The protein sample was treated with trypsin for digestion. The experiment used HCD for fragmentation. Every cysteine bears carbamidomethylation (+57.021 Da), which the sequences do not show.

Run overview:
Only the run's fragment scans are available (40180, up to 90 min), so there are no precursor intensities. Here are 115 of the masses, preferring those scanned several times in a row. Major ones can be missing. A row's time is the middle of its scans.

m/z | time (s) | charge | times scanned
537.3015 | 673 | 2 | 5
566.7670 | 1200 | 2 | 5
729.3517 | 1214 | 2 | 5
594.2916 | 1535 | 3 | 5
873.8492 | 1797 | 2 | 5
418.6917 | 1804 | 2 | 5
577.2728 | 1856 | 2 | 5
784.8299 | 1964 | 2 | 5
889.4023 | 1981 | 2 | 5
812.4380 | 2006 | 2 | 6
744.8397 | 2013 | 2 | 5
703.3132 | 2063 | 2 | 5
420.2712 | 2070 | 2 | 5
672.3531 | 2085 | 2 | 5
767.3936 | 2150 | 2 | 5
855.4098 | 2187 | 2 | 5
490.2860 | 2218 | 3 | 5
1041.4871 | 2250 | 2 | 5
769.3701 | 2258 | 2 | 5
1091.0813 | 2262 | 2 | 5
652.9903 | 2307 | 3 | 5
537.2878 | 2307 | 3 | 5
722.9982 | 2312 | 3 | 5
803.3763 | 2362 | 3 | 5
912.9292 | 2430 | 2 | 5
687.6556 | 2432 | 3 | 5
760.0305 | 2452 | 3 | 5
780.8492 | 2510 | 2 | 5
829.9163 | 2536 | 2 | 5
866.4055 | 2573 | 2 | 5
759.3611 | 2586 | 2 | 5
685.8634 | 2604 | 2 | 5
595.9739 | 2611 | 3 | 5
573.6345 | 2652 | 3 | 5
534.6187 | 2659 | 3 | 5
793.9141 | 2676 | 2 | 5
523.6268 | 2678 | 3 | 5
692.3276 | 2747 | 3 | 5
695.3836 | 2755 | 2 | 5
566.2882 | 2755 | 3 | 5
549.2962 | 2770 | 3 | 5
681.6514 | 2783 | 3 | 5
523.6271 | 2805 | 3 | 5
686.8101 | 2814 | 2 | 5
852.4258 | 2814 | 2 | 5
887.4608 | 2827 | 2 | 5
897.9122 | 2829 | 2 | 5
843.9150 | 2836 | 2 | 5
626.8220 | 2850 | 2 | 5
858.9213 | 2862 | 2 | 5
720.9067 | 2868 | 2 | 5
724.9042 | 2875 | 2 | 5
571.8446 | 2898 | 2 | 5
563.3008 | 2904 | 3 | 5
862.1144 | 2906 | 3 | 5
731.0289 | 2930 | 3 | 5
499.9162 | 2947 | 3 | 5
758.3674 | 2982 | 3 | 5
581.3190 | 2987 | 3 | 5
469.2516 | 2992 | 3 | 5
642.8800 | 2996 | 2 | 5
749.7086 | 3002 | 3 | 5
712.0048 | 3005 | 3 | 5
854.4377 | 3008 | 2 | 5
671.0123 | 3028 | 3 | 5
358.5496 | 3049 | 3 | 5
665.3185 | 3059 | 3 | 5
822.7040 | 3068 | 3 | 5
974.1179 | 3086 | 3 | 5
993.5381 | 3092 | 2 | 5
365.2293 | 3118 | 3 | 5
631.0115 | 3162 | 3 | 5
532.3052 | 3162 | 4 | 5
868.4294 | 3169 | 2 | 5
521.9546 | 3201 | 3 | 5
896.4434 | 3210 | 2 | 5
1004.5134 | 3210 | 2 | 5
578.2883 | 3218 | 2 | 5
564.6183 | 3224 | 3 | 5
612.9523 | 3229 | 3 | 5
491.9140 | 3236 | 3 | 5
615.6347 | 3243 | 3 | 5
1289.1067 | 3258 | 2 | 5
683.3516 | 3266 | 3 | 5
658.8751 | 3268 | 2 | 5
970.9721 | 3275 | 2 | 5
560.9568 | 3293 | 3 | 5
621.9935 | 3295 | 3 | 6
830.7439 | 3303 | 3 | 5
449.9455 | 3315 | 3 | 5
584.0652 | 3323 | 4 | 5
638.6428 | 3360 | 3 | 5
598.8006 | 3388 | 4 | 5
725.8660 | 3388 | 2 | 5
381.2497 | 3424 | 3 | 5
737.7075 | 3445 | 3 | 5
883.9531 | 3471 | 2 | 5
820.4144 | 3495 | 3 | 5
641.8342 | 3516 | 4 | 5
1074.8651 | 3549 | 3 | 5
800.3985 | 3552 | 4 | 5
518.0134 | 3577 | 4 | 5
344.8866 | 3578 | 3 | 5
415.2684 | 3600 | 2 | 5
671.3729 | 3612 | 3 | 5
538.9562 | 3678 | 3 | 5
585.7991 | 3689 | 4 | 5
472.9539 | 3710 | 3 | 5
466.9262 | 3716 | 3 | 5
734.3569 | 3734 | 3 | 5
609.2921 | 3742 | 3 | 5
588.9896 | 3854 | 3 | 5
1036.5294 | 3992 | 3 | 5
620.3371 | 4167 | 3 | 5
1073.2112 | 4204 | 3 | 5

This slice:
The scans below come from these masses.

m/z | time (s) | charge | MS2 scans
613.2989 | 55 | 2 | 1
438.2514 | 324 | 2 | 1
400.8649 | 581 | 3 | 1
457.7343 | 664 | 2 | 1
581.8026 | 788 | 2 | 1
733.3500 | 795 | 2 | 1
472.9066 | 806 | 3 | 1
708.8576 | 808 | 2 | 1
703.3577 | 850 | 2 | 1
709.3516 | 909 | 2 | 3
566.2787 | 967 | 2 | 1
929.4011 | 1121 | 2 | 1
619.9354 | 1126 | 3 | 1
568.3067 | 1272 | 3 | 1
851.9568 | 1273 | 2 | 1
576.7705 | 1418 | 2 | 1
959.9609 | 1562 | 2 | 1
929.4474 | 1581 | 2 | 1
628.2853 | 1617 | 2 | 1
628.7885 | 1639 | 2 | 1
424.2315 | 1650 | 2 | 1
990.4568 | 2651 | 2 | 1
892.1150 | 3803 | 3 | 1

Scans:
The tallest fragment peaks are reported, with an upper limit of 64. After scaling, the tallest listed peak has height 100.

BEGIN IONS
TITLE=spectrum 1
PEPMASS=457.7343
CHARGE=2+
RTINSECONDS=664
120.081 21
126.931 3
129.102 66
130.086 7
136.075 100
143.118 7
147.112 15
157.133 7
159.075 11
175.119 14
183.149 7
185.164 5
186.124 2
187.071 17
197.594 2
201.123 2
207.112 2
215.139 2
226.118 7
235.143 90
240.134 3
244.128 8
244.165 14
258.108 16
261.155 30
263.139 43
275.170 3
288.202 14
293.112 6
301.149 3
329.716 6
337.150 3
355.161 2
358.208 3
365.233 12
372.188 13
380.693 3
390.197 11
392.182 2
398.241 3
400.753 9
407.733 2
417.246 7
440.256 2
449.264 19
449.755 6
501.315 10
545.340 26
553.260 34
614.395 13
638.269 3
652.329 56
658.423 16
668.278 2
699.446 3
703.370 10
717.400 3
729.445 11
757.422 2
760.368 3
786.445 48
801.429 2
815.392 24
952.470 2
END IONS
Interpreted peaks:
129.102  y1-H2O
130.086  y1-NH3
136.075  immonium Y
147.112  y1
235.143  a2
244.128  y2-NH3
261.155  y2
263.139  b2
293.112  YE internal
372.188  y3-H2O
390.197  y3
392.182  VYE internal
553.260  y4
652.329  y5
815.392  y6
Peptide call: VYVYENK [confident]

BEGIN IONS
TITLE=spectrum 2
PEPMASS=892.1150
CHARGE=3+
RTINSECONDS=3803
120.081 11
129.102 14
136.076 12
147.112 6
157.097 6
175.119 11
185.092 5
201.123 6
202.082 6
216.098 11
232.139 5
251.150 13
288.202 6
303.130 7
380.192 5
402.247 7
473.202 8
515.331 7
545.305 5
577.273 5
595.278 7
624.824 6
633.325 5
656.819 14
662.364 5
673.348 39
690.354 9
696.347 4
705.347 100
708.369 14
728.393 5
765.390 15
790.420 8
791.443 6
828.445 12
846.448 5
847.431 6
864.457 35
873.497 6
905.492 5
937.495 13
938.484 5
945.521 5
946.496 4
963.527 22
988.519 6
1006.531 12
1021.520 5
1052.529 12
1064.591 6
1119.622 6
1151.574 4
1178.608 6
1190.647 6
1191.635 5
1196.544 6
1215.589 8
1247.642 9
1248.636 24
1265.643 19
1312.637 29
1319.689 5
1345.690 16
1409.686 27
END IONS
Interpreted peaks:
120.081  immonium F
129.102  GV-CO internal
136.076  immonium Y
157.097  GV internal
175.119  y1
185.092  SP internal
201.123  VT internal
202.082  NS internal
216.098  NT internal
251.150  b2
288.202  y2
303.130  TNS internal
380.192  b3
402.247  y3
473.202  PPYD internal
515.331  y4
577.273  b5-H2O
595.278  b5
624.824  b12-NH3++
633.325  b12++
656.819  y10++
662.364  y5
673.348  b13-NH3++
690.354  b6-H2O
696.347  y11-H2O++
705.347  y11++
708.369  b6
765.390  b7
790.420  y6
846.448  b8-H2O
847.431  b8-NH3
864.457  b8
873.497  y7-CH4SO
937.495  y7
945.521  b9-H2O
946.496  b9-NH3
963.527  b9
988.519  y8-CH4SO
1052.529  y8
1064.591  b10
1178.608  b11
1215.589  y9
1247.642  b12-H2O
1248.636  b12-NH3
1265.643  b12
1312.637  y10
1345.690  b13-NH3
1409.686  y11
Peptide call: LHENTIGVVTNSPPYDFQM[+15.9949]LNLR [confident]

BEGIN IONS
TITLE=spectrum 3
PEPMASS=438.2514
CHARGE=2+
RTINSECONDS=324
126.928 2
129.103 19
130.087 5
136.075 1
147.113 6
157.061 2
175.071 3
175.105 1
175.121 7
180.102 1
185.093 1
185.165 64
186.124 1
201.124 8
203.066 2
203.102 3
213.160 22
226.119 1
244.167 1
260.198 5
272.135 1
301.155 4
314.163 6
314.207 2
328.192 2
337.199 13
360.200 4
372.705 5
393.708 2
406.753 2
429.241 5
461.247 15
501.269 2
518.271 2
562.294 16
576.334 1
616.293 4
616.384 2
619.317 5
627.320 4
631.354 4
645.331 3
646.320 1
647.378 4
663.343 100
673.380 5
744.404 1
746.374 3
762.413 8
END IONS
Interpreted peaks:
175.121  y1
185.093  TT-H2O internal
185.165  a2
201.124  VT internal
203.102  TT internal
213.160  b2
272.135  y2-NH3
314.207  b3
360.200  y3
372.705  y7-H2O++
461.247  y4
562.294  y5
645.331  y6-H2O
646.320  y6-NH3
663.343  y6
744.404  y7-H2O
762.413  y7
Peptide call: LVTTTANR [confident]

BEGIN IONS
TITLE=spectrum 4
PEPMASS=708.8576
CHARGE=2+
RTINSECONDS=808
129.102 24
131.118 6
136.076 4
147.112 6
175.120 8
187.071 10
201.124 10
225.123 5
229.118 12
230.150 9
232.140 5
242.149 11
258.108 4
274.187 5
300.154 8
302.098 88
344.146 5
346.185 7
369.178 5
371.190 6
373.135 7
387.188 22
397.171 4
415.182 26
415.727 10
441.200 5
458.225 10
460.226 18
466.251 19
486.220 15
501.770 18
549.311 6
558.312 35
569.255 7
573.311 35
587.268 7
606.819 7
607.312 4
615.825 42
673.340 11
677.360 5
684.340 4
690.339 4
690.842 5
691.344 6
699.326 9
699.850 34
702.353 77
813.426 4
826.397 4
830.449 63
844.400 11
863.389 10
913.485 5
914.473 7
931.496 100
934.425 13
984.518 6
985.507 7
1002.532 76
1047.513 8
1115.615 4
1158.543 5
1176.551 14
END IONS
Interpreted peaks:
175.120  y1
187.071  b2
201.124  DL-CO internal
229.118  DL internal
230.150  TK internal
232.140  y2
300.154  DLA internal
302.098  b3
344.146  DDL internal
346.185  y3
387.188  a4
397.171  b4-H2O
415.182  b4
415.727  y7++
458.225  a5
460.226  y4
466.251  y8++
486.220  b5
501.770  y9++
549.311  y10-H2O++
558.312  y10++
569.255  b6-H2O
573.311  y5
587.268  b6
606.819  y11-H2O++
607.312  y11-NH3++
615.825  y11++
673.340  y12++
684.340  y6-H2O
699.850  p-H2O++
702.353  y6
813.426  y7-NH3
826.397  b8-H2O
830.449  y7
844.400  b8
913.485  y8-H2O
914.473  y8-NH3
931.496  y8
984.518  y9-H2O
985.507  y9-NH3
1002.532  y9
1115.615  y10
Peptide call: ADDLATKELNNGR [confident]

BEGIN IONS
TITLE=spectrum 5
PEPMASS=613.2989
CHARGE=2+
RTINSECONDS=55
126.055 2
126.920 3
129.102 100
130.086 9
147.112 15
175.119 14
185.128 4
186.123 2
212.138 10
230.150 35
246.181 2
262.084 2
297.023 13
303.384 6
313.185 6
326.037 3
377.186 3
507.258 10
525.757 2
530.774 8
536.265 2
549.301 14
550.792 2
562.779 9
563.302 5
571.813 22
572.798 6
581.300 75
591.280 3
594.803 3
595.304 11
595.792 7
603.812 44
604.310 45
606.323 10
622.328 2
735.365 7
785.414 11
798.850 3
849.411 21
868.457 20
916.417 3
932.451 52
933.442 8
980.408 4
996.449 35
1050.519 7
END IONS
Interpreted peaks:
129.102  y1-H2O
130.086  y1-NH3
147.112  y1
212.138  b2-H2O
230.150  b2
246.181  y2
313.185  b3-CH4SO
377.186  b3
507.258  y4
530.774  y9-CH4SO++
562.779  y9++
581.300  p-CH4SO++
606.323  y5
735.365  y6
785.414  y7-CH4SO
849.411  y7
916.417  b8-CH4SO
932.451  y8-CH4SO
980.408  b8
996.449  y8
Peptide call: TKM[+15.9949]NEVM[+15.9949]NVK [confident]

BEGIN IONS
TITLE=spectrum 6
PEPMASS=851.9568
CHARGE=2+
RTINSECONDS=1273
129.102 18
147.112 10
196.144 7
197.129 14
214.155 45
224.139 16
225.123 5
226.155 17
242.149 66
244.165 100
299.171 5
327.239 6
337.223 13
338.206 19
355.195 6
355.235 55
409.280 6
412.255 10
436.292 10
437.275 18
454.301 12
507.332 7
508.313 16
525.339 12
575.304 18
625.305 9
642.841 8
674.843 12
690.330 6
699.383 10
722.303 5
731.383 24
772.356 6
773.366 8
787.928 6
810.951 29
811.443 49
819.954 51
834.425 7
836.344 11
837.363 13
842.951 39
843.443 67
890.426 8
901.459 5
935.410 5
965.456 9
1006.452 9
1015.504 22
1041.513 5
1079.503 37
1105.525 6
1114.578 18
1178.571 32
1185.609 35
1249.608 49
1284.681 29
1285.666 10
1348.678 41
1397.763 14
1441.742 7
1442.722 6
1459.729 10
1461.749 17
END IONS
Interpreted peaks:
129.102  y1-H2O
147.112  y1
214.155  a2
224.139  b2-H2O
225.123  b2-NH3
226.155  y2-H2O
242.149  b2
244.165  y2
327.239  a3
337.223  b3-H2O
338.206  b3-NH3
355.195  y3-H2O
355.235  b3
436.292  b4-H2O
437.275  b4-NH3
454.301  b4
507.332  b5-H2O
508.313  b5-NH3
525.339  b5
575.304  y5
625.305  y11++
642.841  y12-CH4SO++
674.843  y12++
690.330  y6
699.383  y13-CH4SO++
731.383  y13++
773.366  y7-CH4SO
787.928  y14++
819.954  p-CH4SO++
837.363  y7
842.951  p-H2O++
843.443  p-NH3++
901.459  y8-CH4SO
965.456  y8
1015.504  y9-CH4SO
1079.503  y9
1114.578  y10-CH4SO
1178.571  y10
1185.609  y11-CH4SO
1249.608  y11
1284.681  y12-CH4SO
1348.678  y12
1397.763  y13-CH4SO
1441.742  b13-H2O
1442.722  b13-NH3
1459.729  b13
1461.749  y13
Peptide call: QLIVAVNKM[+15.9949]DTTEPK [confident]

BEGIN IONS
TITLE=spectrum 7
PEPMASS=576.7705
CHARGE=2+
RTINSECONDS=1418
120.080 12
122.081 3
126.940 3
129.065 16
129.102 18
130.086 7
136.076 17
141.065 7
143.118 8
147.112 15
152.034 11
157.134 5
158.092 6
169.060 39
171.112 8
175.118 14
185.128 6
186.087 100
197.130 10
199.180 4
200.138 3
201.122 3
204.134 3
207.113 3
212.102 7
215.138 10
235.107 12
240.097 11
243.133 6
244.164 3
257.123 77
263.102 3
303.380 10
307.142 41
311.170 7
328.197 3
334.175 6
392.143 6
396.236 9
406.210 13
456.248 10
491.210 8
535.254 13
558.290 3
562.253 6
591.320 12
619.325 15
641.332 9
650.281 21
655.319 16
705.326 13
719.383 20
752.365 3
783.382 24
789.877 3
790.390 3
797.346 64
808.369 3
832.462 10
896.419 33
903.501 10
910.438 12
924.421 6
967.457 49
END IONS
Interpreted peaks:
120.080  immonium F
129.102  y1-H2O
130.086  y1-NH3
143.118  AV-CO internal
147.112  y1
158.092  a2
169.060  b2-NH3
171.112  AV internal
186.087  b2
235.107  FD-CO internal
240.097  b3-NH3
257.123  b3
263.102  FD internal
307.142  y2
392.143  FDE internal
406.210  y3
491.210  VFDE internal
535.254  y4
650.281  y5
797.346  y6
896.419  y7
967.457  y8
Peptide call: GQAVFDEVCK [confident]

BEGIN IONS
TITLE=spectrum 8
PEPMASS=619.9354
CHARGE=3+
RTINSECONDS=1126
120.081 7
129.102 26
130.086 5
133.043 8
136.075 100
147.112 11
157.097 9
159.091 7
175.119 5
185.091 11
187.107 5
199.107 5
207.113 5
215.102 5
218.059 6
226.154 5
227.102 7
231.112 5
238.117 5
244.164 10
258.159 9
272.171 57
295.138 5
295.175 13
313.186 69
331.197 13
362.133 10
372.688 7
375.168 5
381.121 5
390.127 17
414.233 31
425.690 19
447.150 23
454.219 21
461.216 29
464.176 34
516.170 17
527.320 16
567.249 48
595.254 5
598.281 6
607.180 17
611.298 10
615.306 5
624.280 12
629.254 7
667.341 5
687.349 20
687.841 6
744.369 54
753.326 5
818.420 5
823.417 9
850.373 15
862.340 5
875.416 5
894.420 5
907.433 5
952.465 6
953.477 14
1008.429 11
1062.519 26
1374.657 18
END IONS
Interpreted peaks:
129.102  y1-H2O
130.086  y1-NH3
133.043  immonium C(cam)
136.075  immonium Y
147.112  y1
227.102  b2-NH3
231.112  y4++
425.690  y7++
461.216  y4
598.281  b6-NH3
615.306  b6
624.280  y5
753.326  y6
850.373  y7
1008.429  b9
Peptide call: KDLSGNYDDPEYPGCK [fairly confident]

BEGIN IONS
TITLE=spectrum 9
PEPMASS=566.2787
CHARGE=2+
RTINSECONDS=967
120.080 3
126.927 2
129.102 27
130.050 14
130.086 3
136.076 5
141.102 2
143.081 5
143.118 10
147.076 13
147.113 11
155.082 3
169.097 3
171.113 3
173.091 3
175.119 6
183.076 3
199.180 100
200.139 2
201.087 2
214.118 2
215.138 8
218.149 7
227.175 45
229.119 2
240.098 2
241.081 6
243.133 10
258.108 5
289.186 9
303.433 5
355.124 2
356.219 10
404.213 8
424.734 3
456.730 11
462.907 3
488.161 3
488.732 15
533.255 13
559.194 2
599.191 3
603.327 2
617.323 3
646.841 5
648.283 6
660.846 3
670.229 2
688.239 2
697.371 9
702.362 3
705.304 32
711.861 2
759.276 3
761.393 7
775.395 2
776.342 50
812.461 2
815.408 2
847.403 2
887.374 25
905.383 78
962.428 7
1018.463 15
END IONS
Interpreted peaks:
129.102  y1-H2O
130.086  y1-NH3
143.081  AA internal
147.113  y1
173.091  EA-CO internal
183.076  EA-H2O internal
199.180  a2
200.139  y2-H2O
201.087  EA internal
215.138  LE-CO internal
218.149  y2
227.175  b2
240.098  EAG-H2O internal
243.133  LE internal
258.108  EAG internal
289.186  y3
356.219  b3
404.213  y4
533.255  y5
648.283  y6
705.304  y7
776.342  y8
887.374  y9-H2O
905.383  y9
1018.463  y10
Peptide call: LLEAGDEDAAK [confident]

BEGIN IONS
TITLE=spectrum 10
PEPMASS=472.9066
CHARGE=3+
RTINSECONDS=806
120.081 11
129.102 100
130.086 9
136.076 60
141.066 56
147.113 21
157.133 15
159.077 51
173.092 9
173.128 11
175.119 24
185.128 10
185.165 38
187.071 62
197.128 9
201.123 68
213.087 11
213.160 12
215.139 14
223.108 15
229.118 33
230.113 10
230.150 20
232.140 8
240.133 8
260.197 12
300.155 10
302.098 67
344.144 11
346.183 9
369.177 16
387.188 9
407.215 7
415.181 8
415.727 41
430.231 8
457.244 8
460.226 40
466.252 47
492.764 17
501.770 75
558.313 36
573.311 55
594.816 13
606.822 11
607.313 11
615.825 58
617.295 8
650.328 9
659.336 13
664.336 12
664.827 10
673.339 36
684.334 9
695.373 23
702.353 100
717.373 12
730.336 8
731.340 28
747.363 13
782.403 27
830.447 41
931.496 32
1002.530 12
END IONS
The same neutral mass as scan 4, in a different charge state and at about the same time. The peaks in common include that scan's y7++, y8, y8++, y9, y9++, y10++, y11++ and y12++.
Interpreted peaks:
157.133  LA-CO internal
159.077  a2
173.092  AT internal
175.119  y1
185.128  LA internal
187.071  b2
201.123  DL-CO internal
229.118  DL internal
230.150  TK internal
232.140  y2
300.155  DLA internal
302.098  b3
344.144  DDL internal
346.183  y3
387.188  a4
407.215  y7-NH3++
415.181  b4
415.727  y7++
430.231  ATKE internal
457.244  y8-H2O++
460.226  y4
466.252  y8++
492.764  y9-H2O++
501.770  y9++
558.313  y10++
573.311  y5
606.822  y11-H2O++
607.313  y11-NH3++
615.825  y11++
664.336  y12-H2O++
664.827  y12-NH3++
673.339  y12++
702.353  y6
830.447  y7
931.496  y8
1002.530  y9
Peptide call: ADDLATKELNNGR [confident]

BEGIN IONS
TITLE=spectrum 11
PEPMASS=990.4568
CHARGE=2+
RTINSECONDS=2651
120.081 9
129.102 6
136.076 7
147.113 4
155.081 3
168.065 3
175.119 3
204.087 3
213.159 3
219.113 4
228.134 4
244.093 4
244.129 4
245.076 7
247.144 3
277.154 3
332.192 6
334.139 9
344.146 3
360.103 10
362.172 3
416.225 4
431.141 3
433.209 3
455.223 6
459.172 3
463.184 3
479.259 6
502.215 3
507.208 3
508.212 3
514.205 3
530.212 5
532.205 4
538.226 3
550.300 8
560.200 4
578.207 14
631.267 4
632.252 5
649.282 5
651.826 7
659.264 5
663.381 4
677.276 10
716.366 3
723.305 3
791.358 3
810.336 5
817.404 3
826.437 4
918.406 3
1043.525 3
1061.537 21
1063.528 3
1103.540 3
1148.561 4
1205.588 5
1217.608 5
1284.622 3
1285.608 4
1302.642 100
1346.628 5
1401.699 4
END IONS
Interpreted peaks:
120.081  immonium F
129.102  y1-H2O
136.076  immonium Y
147.113  y1
228.134  b2
332.192  y3
479.259  y4
550.300  y5
663.381  y6
826.437  y7
1103.540  y9
1217.608  y10
1346.628  y11
Peptide call: INENYENNYYIAFGQK [confident]

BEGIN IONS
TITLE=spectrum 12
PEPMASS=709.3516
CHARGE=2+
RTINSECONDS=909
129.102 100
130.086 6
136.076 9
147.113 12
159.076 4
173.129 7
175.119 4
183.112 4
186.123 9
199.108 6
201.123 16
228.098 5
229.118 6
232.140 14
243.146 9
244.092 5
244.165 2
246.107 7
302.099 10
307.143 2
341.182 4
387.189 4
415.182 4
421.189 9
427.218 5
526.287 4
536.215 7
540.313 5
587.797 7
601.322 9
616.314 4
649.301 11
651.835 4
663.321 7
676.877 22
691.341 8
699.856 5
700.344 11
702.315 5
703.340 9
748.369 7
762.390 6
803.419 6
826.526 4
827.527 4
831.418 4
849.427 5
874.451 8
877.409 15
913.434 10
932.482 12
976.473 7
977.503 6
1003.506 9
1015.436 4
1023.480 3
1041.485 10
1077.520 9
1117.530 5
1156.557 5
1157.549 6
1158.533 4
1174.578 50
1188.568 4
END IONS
Relative to scan 4, the neutral mass is about 0.99 Da heavier. Recurring here: scan 4's b3, b4, y1 and y2. Shifted by that mass, divided by the ion's charge: that scan's y6 to 703.340, y7 to 831.418, y8 to 932.482, y9 to 1003.506, y11++ to 616.314.
Interpreted peaks:
159.076  a2
175.119  y1
232.140  y2
302.099  b3
387.189  a4
415.182  b4
616.314  y11++
700.344  p-H2O++
703.340  y6
831.418  y7
932.482  y8
1003.506  y9
Peptide call: ADDLATKELNN[+0.9840]GR [leaning]

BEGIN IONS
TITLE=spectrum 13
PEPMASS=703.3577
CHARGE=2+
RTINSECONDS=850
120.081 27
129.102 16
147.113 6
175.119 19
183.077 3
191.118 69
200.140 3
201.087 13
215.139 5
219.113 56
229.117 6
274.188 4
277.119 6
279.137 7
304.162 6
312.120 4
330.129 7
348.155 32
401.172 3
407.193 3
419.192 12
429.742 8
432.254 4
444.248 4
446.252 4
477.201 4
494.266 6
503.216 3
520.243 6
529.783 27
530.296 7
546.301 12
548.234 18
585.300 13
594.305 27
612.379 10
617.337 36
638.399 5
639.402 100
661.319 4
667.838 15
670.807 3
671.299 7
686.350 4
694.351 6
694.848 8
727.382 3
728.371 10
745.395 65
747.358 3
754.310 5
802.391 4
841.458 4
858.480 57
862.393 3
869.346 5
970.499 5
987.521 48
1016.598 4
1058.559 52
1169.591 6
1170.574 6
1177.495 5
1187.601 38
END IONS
Interpreted peaks:
120.081  immonium F
175.119  y1
183.077  EA-H2O internal
191.118  a2
201.087  EA internal
219.113  b2
277.119  FE internal
304.162  y2
312.120  EAE-H2O internal
330.129  EAE internal
348.155  b3
419.192  b4
429.742  y7++
432.254  y3
477.201  FEAE internal
494.266  y8++
520.243  a5
529.783  y9++
546.301  y4
548.234  b5
585.300  y10-H2O++
594.305  y10++
617.337  y5
661.319  b6
667.838  y11++
694.351  p-H2O++
694.848  p-NH3++
727.382  y6-H2O
728.371  y6-NH3
745.395  y6
841.458  y7-NH3
858.480  y7
970.499  y8-NH3
987.521  y8
1058.559  y9
1169.591  y10-H2O
1170.574  y10-NH3
1187.601  y10
Peptide call: AFEAEIQANKER [confident]

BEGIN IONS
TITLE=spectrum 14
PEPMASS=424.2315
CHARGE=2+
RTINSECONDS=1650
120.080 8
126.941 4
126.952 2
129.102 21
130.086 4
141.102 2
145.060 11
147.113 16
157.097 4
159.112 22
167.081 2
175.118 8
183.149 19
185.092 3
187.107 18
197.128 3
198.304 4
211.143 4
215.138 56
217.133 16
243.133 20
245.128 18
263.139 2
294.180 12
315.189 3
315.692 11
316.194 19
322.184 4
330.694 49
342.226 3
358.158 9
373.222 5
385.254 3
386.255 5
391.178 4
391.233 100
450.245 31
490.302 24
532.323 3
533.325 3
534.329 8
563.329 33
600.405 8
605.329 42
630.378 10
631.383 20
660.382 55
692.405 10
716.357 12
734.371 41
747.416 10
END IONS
Interpreted peaks:
120.080  immonium F
129.102  y1-H2O
130.086  y1-NH3
147.113  y1
197.128  VP internal
215.138  a2
217.133  PF-CO internal
243.133  b2
245.128  PF internal
294.180  y2
358.158  b3
373.222  y3-H2O
391.233  y3
490.302  y4
605.329  y5
716.357  y6-H2O
734.371  y6
Peptide call: LEDVPFK [fairly confident]

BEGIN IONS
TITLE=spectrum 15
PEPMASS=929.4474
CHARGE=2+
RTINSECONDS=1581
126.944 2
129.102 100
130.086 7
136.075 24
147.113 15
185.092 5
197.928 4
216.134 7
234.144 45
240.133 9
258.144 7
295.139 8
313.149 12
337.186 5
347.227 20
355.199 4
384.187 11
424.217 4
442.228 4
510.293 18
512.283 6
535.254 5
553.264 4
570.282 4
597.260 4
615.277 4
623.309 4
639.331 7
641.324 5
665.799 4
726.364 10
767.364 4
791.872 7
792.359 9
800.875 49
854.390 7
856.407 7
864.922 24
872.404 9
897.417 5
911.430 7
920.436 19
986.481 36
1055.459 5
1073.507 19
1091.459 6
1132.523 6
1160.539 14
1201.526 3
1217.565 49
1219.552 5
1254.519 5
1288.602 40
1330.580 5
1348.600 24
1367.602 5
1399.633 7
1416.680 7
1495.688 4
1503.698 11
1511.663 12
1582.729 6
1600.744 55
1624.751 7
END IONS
Interpreted peaks:
129.102  y1-H2O
130.086  y1-NH3
136.075  immonium Y
147.113  y1
185.092  PS internal
216.134  y2-H2O
234.144  y2
240.133  b2-H2O
258.144  b2
295.139  PSQ-H2O internal
313.149  PSQ internal
337.186  b3-H2O
347.227  y3
355.199  b3
384.187  b8-H2O++
424.217  b4-H2O
442.228  b4
510.293  y4
553.264  b5-NH3
570.282  b5
623.309  b6-H2O
639.331  y5
641.324  b6
665.799  b13-H2O++
726.364  y6
767.364  b8-H2O
791.872  y15-H2O++
792.359  y15-NH3++
800.875  y15++
854.390  b9-H2O
864.922  y16++
872.404  b9
920.436  p-H2O++
986.481  y8
1073.507  y9
1132.523  b11
1160.539  y10
1217.565  y11
1219.552  b12
1288.602  y12
1330.580  b13-H2O
1348.600  b13
1399.633  y13-NH3
1503.698  y14
1511.663  b14
1582.729  y15-H2O
1600.744  y15
1624.751  b15
Peptide call: [+42.0106]-SKPSQAGSSPYSEYISK [confident]

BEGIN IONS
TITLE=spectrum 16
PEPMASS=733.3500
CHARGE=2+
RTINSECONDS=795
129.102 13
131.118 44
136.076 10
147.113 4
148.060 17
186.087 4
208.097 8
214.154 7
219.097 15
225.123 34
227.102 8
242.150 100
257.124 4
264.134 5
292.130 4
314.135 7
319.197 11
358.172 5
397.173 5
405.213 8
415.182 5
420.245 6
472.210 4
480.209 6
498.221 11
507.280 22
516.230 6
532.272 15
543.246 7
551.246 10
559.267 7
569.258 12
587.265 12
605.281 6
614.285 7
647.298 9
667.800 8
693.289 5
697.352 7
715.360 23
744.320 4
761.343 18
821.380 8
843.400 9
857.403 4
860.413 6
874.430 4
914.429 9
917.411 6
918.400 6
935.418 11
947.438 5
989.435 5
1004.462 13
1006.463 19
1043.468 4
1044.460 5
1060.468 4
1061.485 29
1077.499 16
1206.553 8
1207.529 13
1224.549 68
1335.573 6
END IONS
Interpreted peaks:
136.076  immonium Y
148.060  y1
186.087  NA internal
214.154  a2
219.097  y2
225.123  b2-NH3
242.150  b2
257.124  NAA internal
264.134  QY-CO internal
292.130  QY internal
358.172  NDK internal
405.213  b3
532.272  y5
647.298  y6
667.800  y13-H2O++
744.320  y7-NH3
761.343  y7
860.413  y8
947.438  y9
1004.462  y10
1043.468  y11-H2O
1044.460  y11-NH3
1061.485  y11
1207.529  y12-NH3
1224.549  y12
1335.573  y13-NH3
Peptide call: IQYGGSVNDKNAAE [confident]

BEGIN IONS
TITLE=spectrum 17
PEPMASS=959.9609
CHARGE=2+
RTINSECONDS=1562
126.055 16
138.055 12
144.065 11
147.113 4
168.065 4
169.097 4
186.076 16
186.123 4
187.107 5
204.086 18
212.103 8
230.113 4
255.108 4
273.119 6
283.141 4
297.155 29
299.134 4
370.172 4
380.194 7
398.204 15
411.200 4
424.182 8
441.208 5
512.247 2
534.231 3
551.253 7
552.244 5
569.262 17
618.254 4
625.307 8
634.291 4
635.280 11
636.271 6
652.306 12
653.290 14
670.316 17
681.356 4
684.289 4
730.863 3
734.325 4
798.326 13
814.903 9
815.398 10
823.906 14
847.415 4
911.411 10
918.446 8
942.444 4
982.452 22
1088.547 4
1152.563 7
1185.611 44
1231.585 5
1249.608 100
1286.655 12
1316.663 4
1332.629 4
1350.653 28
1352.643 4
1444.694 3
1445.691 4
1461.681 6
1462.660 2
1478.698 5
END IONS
Interpreted peaks:
147.113  y1
169.097  PA internal
212.103  NP internal
230.113  QT internal
255.108  b3-H2O
273.119  b3
283.141  NPA internal
297.155  PAQ internal
370.172  b4
398.204  PAQT internal
411.200  NPAQ internal
424.182  b5-NH3
441.208  b5
551.253  b6-H2O
552.244  b6-NH3
569.262  b6
625.307  y12++
652.306  b7-H2O
653.290  b7-NH3
670.316  b7
684.289  y6
730.863  y14-H2O++
734.325  y7-CH4SO
798.326  y7
814.903  y16-H2O++
815.398  y16-NH3++
823.906  y16++
847.415  y8-CH4SO
911.411  y8
918.446  y9-CH4SO
982.452  y9
1152.563  y11
1185.611  y12-CH4SO
1231.585  y12-H2O
1249.608  y12
1286.655  y13-CH4SO
1350.653  b14
1461.681  y14-NH3
1478.698  y14
Peptide call: GTNPAQTPGIAINDSSM[+15.9949]TK [confident]

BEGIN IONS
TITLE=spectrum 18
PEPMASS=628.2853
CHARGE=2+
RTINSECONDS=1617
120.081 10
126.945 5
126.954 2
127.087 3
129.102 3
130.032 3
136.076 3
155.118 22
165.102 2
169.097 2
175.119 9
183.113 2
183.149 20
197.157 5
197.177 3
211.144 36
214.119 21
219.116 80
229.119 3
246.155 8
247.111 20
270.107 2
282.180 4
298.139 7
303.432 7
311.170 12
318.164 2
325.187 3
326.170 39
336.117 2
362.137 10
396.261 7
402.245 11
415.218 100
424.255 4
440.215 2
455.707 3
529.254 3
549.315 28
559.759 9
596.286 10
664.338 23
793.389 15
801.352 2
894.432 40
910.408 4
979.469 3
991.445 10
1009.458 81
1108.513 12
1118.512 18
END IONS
Interpreted peaks:
120.081  immonium F
175.119  y1
183.113  b2-CH4SO
219.116  a2
246.155  y2
247.111  b2
298.139  b3-CH4SO
362.137  b3
402.245  y4
549.315  y5
596.286  p-CH4SO++
664.338  y6
793.389  y7
894.432  y8
991.445  y9-H2O
1009.458  y9
1108.513  y10
Peptide call: M[+15.9949]VDTEDFGVAR [confident]

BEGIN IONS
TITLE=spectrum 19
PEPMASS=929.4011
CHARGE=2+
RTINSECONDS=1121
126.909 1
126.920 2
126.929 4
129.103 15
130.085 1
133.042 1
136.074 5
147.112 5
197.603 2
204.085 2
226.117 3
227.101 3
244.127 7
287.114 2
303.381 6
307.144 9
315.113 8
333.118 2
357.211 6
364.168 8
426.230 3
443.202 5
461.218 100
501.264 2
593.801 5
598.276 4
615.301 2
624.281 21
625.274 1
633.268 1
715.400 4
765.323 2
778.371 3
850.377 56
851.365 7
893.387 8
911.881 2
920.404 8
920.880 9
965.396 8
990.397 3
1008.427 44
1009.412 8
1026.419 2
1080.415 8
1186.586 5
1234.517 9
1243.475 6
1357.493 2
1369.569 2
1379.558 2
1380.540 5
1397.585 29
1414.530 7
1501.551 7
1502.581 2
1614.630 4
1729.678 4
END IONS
Same neutral mass as scan 8, in a different charge state and at about the same time. The peaks in common include that scan's b6, b9, y1, y4, y5 and y7.
Interpreted peaks:
129.103  y1-H2O
130.085  y1-NH3
133.042  immonium C(cam)
136.074  immonium Y
147.112  y1
226.117  b2-H2O
227.101  b2-NH3
244.127  b2
307.144  y2
315.113  PGC internal
357.211  b3
364.168  y3
426.230  b4-H2O
443.202  y4-H2O
461.218  y4
501.264  b5
598.276  b6-NH3
615.301  b6
624.281  y5
778.371  b7
850.377  y7
893.387  b8
920.404  p-H2O++
920.880  p-NH3++
965.396  y8
990.397  b9-H2O
1008.427  b9
1080.415  y9
1234.517  b11
1243.475  y10
1379.558  b12-H2O
1380.540  b12-NH3
1397.585  b12
1414.530  y12
1729.678  y15
Peptide call: KDLSGNYDDPEYPGCK [confident]

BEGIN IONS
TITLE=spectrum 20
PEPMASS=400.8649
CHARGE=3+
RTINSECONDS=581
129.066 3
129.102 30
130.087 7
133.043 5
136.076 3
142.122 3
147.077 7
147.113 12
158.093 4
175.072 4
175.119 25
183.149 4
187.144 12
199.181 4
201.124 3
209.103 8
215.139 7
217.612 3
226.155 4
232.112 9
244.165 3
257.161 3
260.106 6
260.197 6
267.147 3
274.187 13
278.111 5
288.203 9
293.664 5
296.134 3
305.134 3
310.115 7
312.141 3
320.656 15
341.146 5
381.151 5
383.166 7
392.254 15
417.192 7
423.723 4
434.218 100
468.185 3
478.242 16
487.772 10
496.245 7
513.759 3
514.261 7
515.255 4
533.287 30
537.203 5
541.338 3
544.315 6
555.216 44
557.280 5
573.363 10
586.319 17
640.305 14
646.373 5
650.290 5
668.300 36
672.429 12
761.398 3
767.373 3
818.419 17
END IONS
Interpreted peaks:
133.043  immonium C(cam)
147.077  a2
158.093  y1-NH3
175.072  b2
175.119  y1
209.103  AH internal
217.612  y3++
232.112  VC-CO internal
257.161  y2-NH3
260.106  VC internal
267.147  y4++
274.187  y2
278.111  b6++
296.134  SAH internal
310.115  HGD internal
381.151  AHGD internal
383.166  b4
417.192  y3-NH3
434.218  y3
478.242  y8++
513.759  y9++
533.287  y4
537.203  b6-H2O
555.216  b6
557.280  y10++
640.305  a7
646.373  y5
650.290  b7-H2O
668.300  b7
761.398  y6
767.373  b8
818.419  y7
Peptide call: SSAHGDIVCVR [confident]

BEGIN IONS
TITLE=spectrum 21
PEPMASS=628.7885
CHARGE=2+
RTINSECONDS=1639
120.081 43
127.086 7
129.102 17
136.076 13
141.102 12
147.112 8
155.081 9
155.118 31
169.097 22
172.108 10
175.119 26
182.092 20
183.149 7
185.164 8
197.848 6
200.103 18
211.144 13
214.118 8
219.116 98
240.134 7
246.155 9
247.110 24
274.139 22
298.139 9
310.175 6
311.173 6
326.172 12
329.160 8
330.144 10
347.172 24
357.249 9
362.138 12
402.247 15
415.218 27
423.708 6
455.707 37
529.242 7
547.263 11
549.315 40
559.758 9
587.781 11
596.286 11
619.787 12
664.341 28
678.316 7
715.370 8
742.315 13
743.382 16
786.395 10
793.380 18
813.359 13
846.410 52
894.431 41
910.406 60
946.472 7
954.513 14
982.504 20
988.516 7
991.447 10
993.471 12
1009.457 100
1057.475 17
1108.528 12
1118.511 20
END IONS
Interpreted peaks:
120.081  immonium F
175.119  y1
219.116  a2
246.155  y2
247.110  b2
298.139  b3-CH4SO
362.138  b3
402.247  y4
549.315  y5
596.286  p-CH4SO++
664.341  y6
793.380  y7
894.431  y8
991.447  y9-H2O
1009.457  y9
1108.528  y10
Peptide call: M[+15.9949]VDTEDFGVAR as its M+1 isotope [confident]

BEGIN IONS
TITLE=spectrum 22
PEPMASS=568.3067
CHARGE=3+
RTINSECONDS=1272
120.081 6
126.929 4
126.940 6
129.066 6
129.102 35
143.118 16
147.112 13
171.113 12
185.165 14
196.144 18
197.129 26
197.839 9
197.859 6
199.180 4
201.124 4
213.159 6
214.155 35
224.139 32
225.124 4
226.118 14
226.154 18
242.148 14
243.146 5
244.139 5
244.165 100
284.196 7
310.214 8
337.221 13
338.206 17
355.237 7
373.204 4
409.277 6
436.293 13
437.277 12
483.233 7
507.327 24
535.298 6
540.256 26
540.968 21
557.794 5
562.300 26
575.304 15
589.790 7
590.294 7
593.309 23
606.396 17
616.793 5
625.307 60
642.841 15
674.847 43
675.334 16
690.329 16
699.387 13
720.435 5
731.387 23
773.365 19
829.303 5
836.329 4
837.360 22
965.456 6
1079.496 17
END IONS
Same neutral mass as scan 6, at another charge and at about the same time. The peaks in common include scan 6's y5, y6, y7, y8, y9, y11++, y12++ and y13++.
Interpreted peaks:
129.102  y1-H2O
143.118  VA-CO internal
147.112  y1
171.113  VA internal
185.165  IV-CO internal
213.159  IV internal
214.155  a2
224.139  b2-H2O
225.124  b2-NH3
226.154  y2-H2O
242.148  b2
243.146  NK internal
244.165  y2
284.196  IVA internal
337.221  b3-H2O
338.206  b3-NH3
355.237  b3
373.204  y3
436.293  b4-H2O
437.277  b4-NH3
483.233  y8++
507.327  b5-H2O
540.256  y9++
562.300  p-H2O+++
575.304  y5
589.790  y10++
590.294  y10++ iso1
593.309  y11-CH4SO++
606.396  b6-H2O
616.793  y11-NH3++
625.307  y11++
642.841  y12-CH4SO++
674.847  y12++
690.329  y6
699.387  y13-CH4SO++
720.435  b7-H2O
731.387  y13++
773.365  y7-CH4SO
837.360  y7
965.456  y8
1079.496  y9
Peptide call: QLIVAVNKM[+15.9949]DTTEPK [confident]

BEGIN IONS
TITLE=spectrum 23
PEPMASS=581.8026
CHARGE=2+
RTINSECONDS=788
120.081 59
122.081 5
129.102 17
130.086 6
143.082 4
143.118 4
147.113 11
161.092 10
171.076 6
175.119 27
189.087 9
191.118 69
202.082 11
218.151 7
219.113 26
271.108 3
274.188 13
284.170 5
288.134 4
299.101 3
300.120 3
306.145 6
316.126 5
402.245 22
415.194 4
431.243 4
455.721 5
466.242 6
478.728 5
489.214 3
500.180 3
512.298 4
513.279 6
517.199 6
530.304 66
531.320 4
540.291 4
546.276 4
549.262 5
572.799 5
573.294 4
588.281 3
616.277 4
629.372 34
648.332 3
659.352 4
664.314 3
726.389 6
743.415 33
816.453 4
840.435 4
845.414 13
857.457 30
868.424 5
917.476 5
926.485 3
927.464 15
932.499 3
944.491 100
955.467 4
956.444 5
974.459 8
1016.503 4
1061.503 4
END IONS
Interpreted peaks:
120.081  immonium F
175.119  y1
191.118  a2
202.082  SN internal
219.113  b2
274.188  y2
288.134  b3-H2O
306.145  b3
316.126  SNN internal
402.245  y3
415.194  SNNV internal
513.279  y4-NH3
517.199  b5-NH3
530.304  y4
572.799  p-H2O++
573.294  p-NH3++
616.277  b6-NH3
629.372  y5
726.389  y6-NH3
743.415  y6
840.435  y7-NH3
857.457  y7
926.485  y8-H2O
927.464  y8-NH3
944.491  y8
Peptide call: AFSNNVQQVR [confident]

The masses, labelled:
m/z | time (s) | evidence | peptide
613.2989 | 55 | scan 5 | TKM[+15.9949]NEVM[+15.9949]NVK
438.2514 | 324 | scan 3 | LVTTTANR
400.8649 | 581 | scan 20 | SSAHGDIVCVR
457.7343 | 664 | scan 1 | VYVYENK
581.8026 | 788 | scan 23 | AFSNNVQQVR
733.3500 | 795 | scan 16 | IQYGGSVNDKNAAE
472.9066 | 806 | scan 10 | ADDLATKELNNGR
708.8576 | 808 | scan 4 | ADDLATKELNNGR
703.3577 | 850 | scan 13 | AFEAEIQANKER
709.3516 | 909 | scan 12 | ADDLATKELNN[+0.9840]GR (uncertain)
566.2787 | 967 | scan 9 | LLEAGDEDAAK
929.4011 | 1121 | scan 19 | KDLSGNYDDPEYPGCK
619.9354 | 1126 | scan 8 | KDLSGNYDDPEYPGCK
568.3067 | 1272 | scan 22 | QLIVAVNKM[+15.9949]DTTEPK
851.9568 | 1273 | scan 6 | QLIVAVNKM[+15.9949]DTTEPK
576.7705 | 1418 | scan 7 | GQAVFDEVCK
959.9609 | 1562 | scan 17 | GTNPAQTPGIAINDSSM[+15.9949]TK
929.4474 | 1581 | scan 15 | [+42.0106]-SKPSQAGSSPYSEYISK
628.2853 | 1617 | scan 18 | M[+15.9949]VDTEDFGVAR
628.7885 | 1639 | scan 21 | M[+15.9949]VDTEDFGVAR as its M+1 isotope
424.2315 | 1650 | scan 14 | LEDVPFK
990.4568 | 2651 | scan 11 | INENYENNYYIAFGQK
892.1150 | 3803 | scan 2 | LHENTIGVVTNSPPYDFQM[+15.9949]LNLR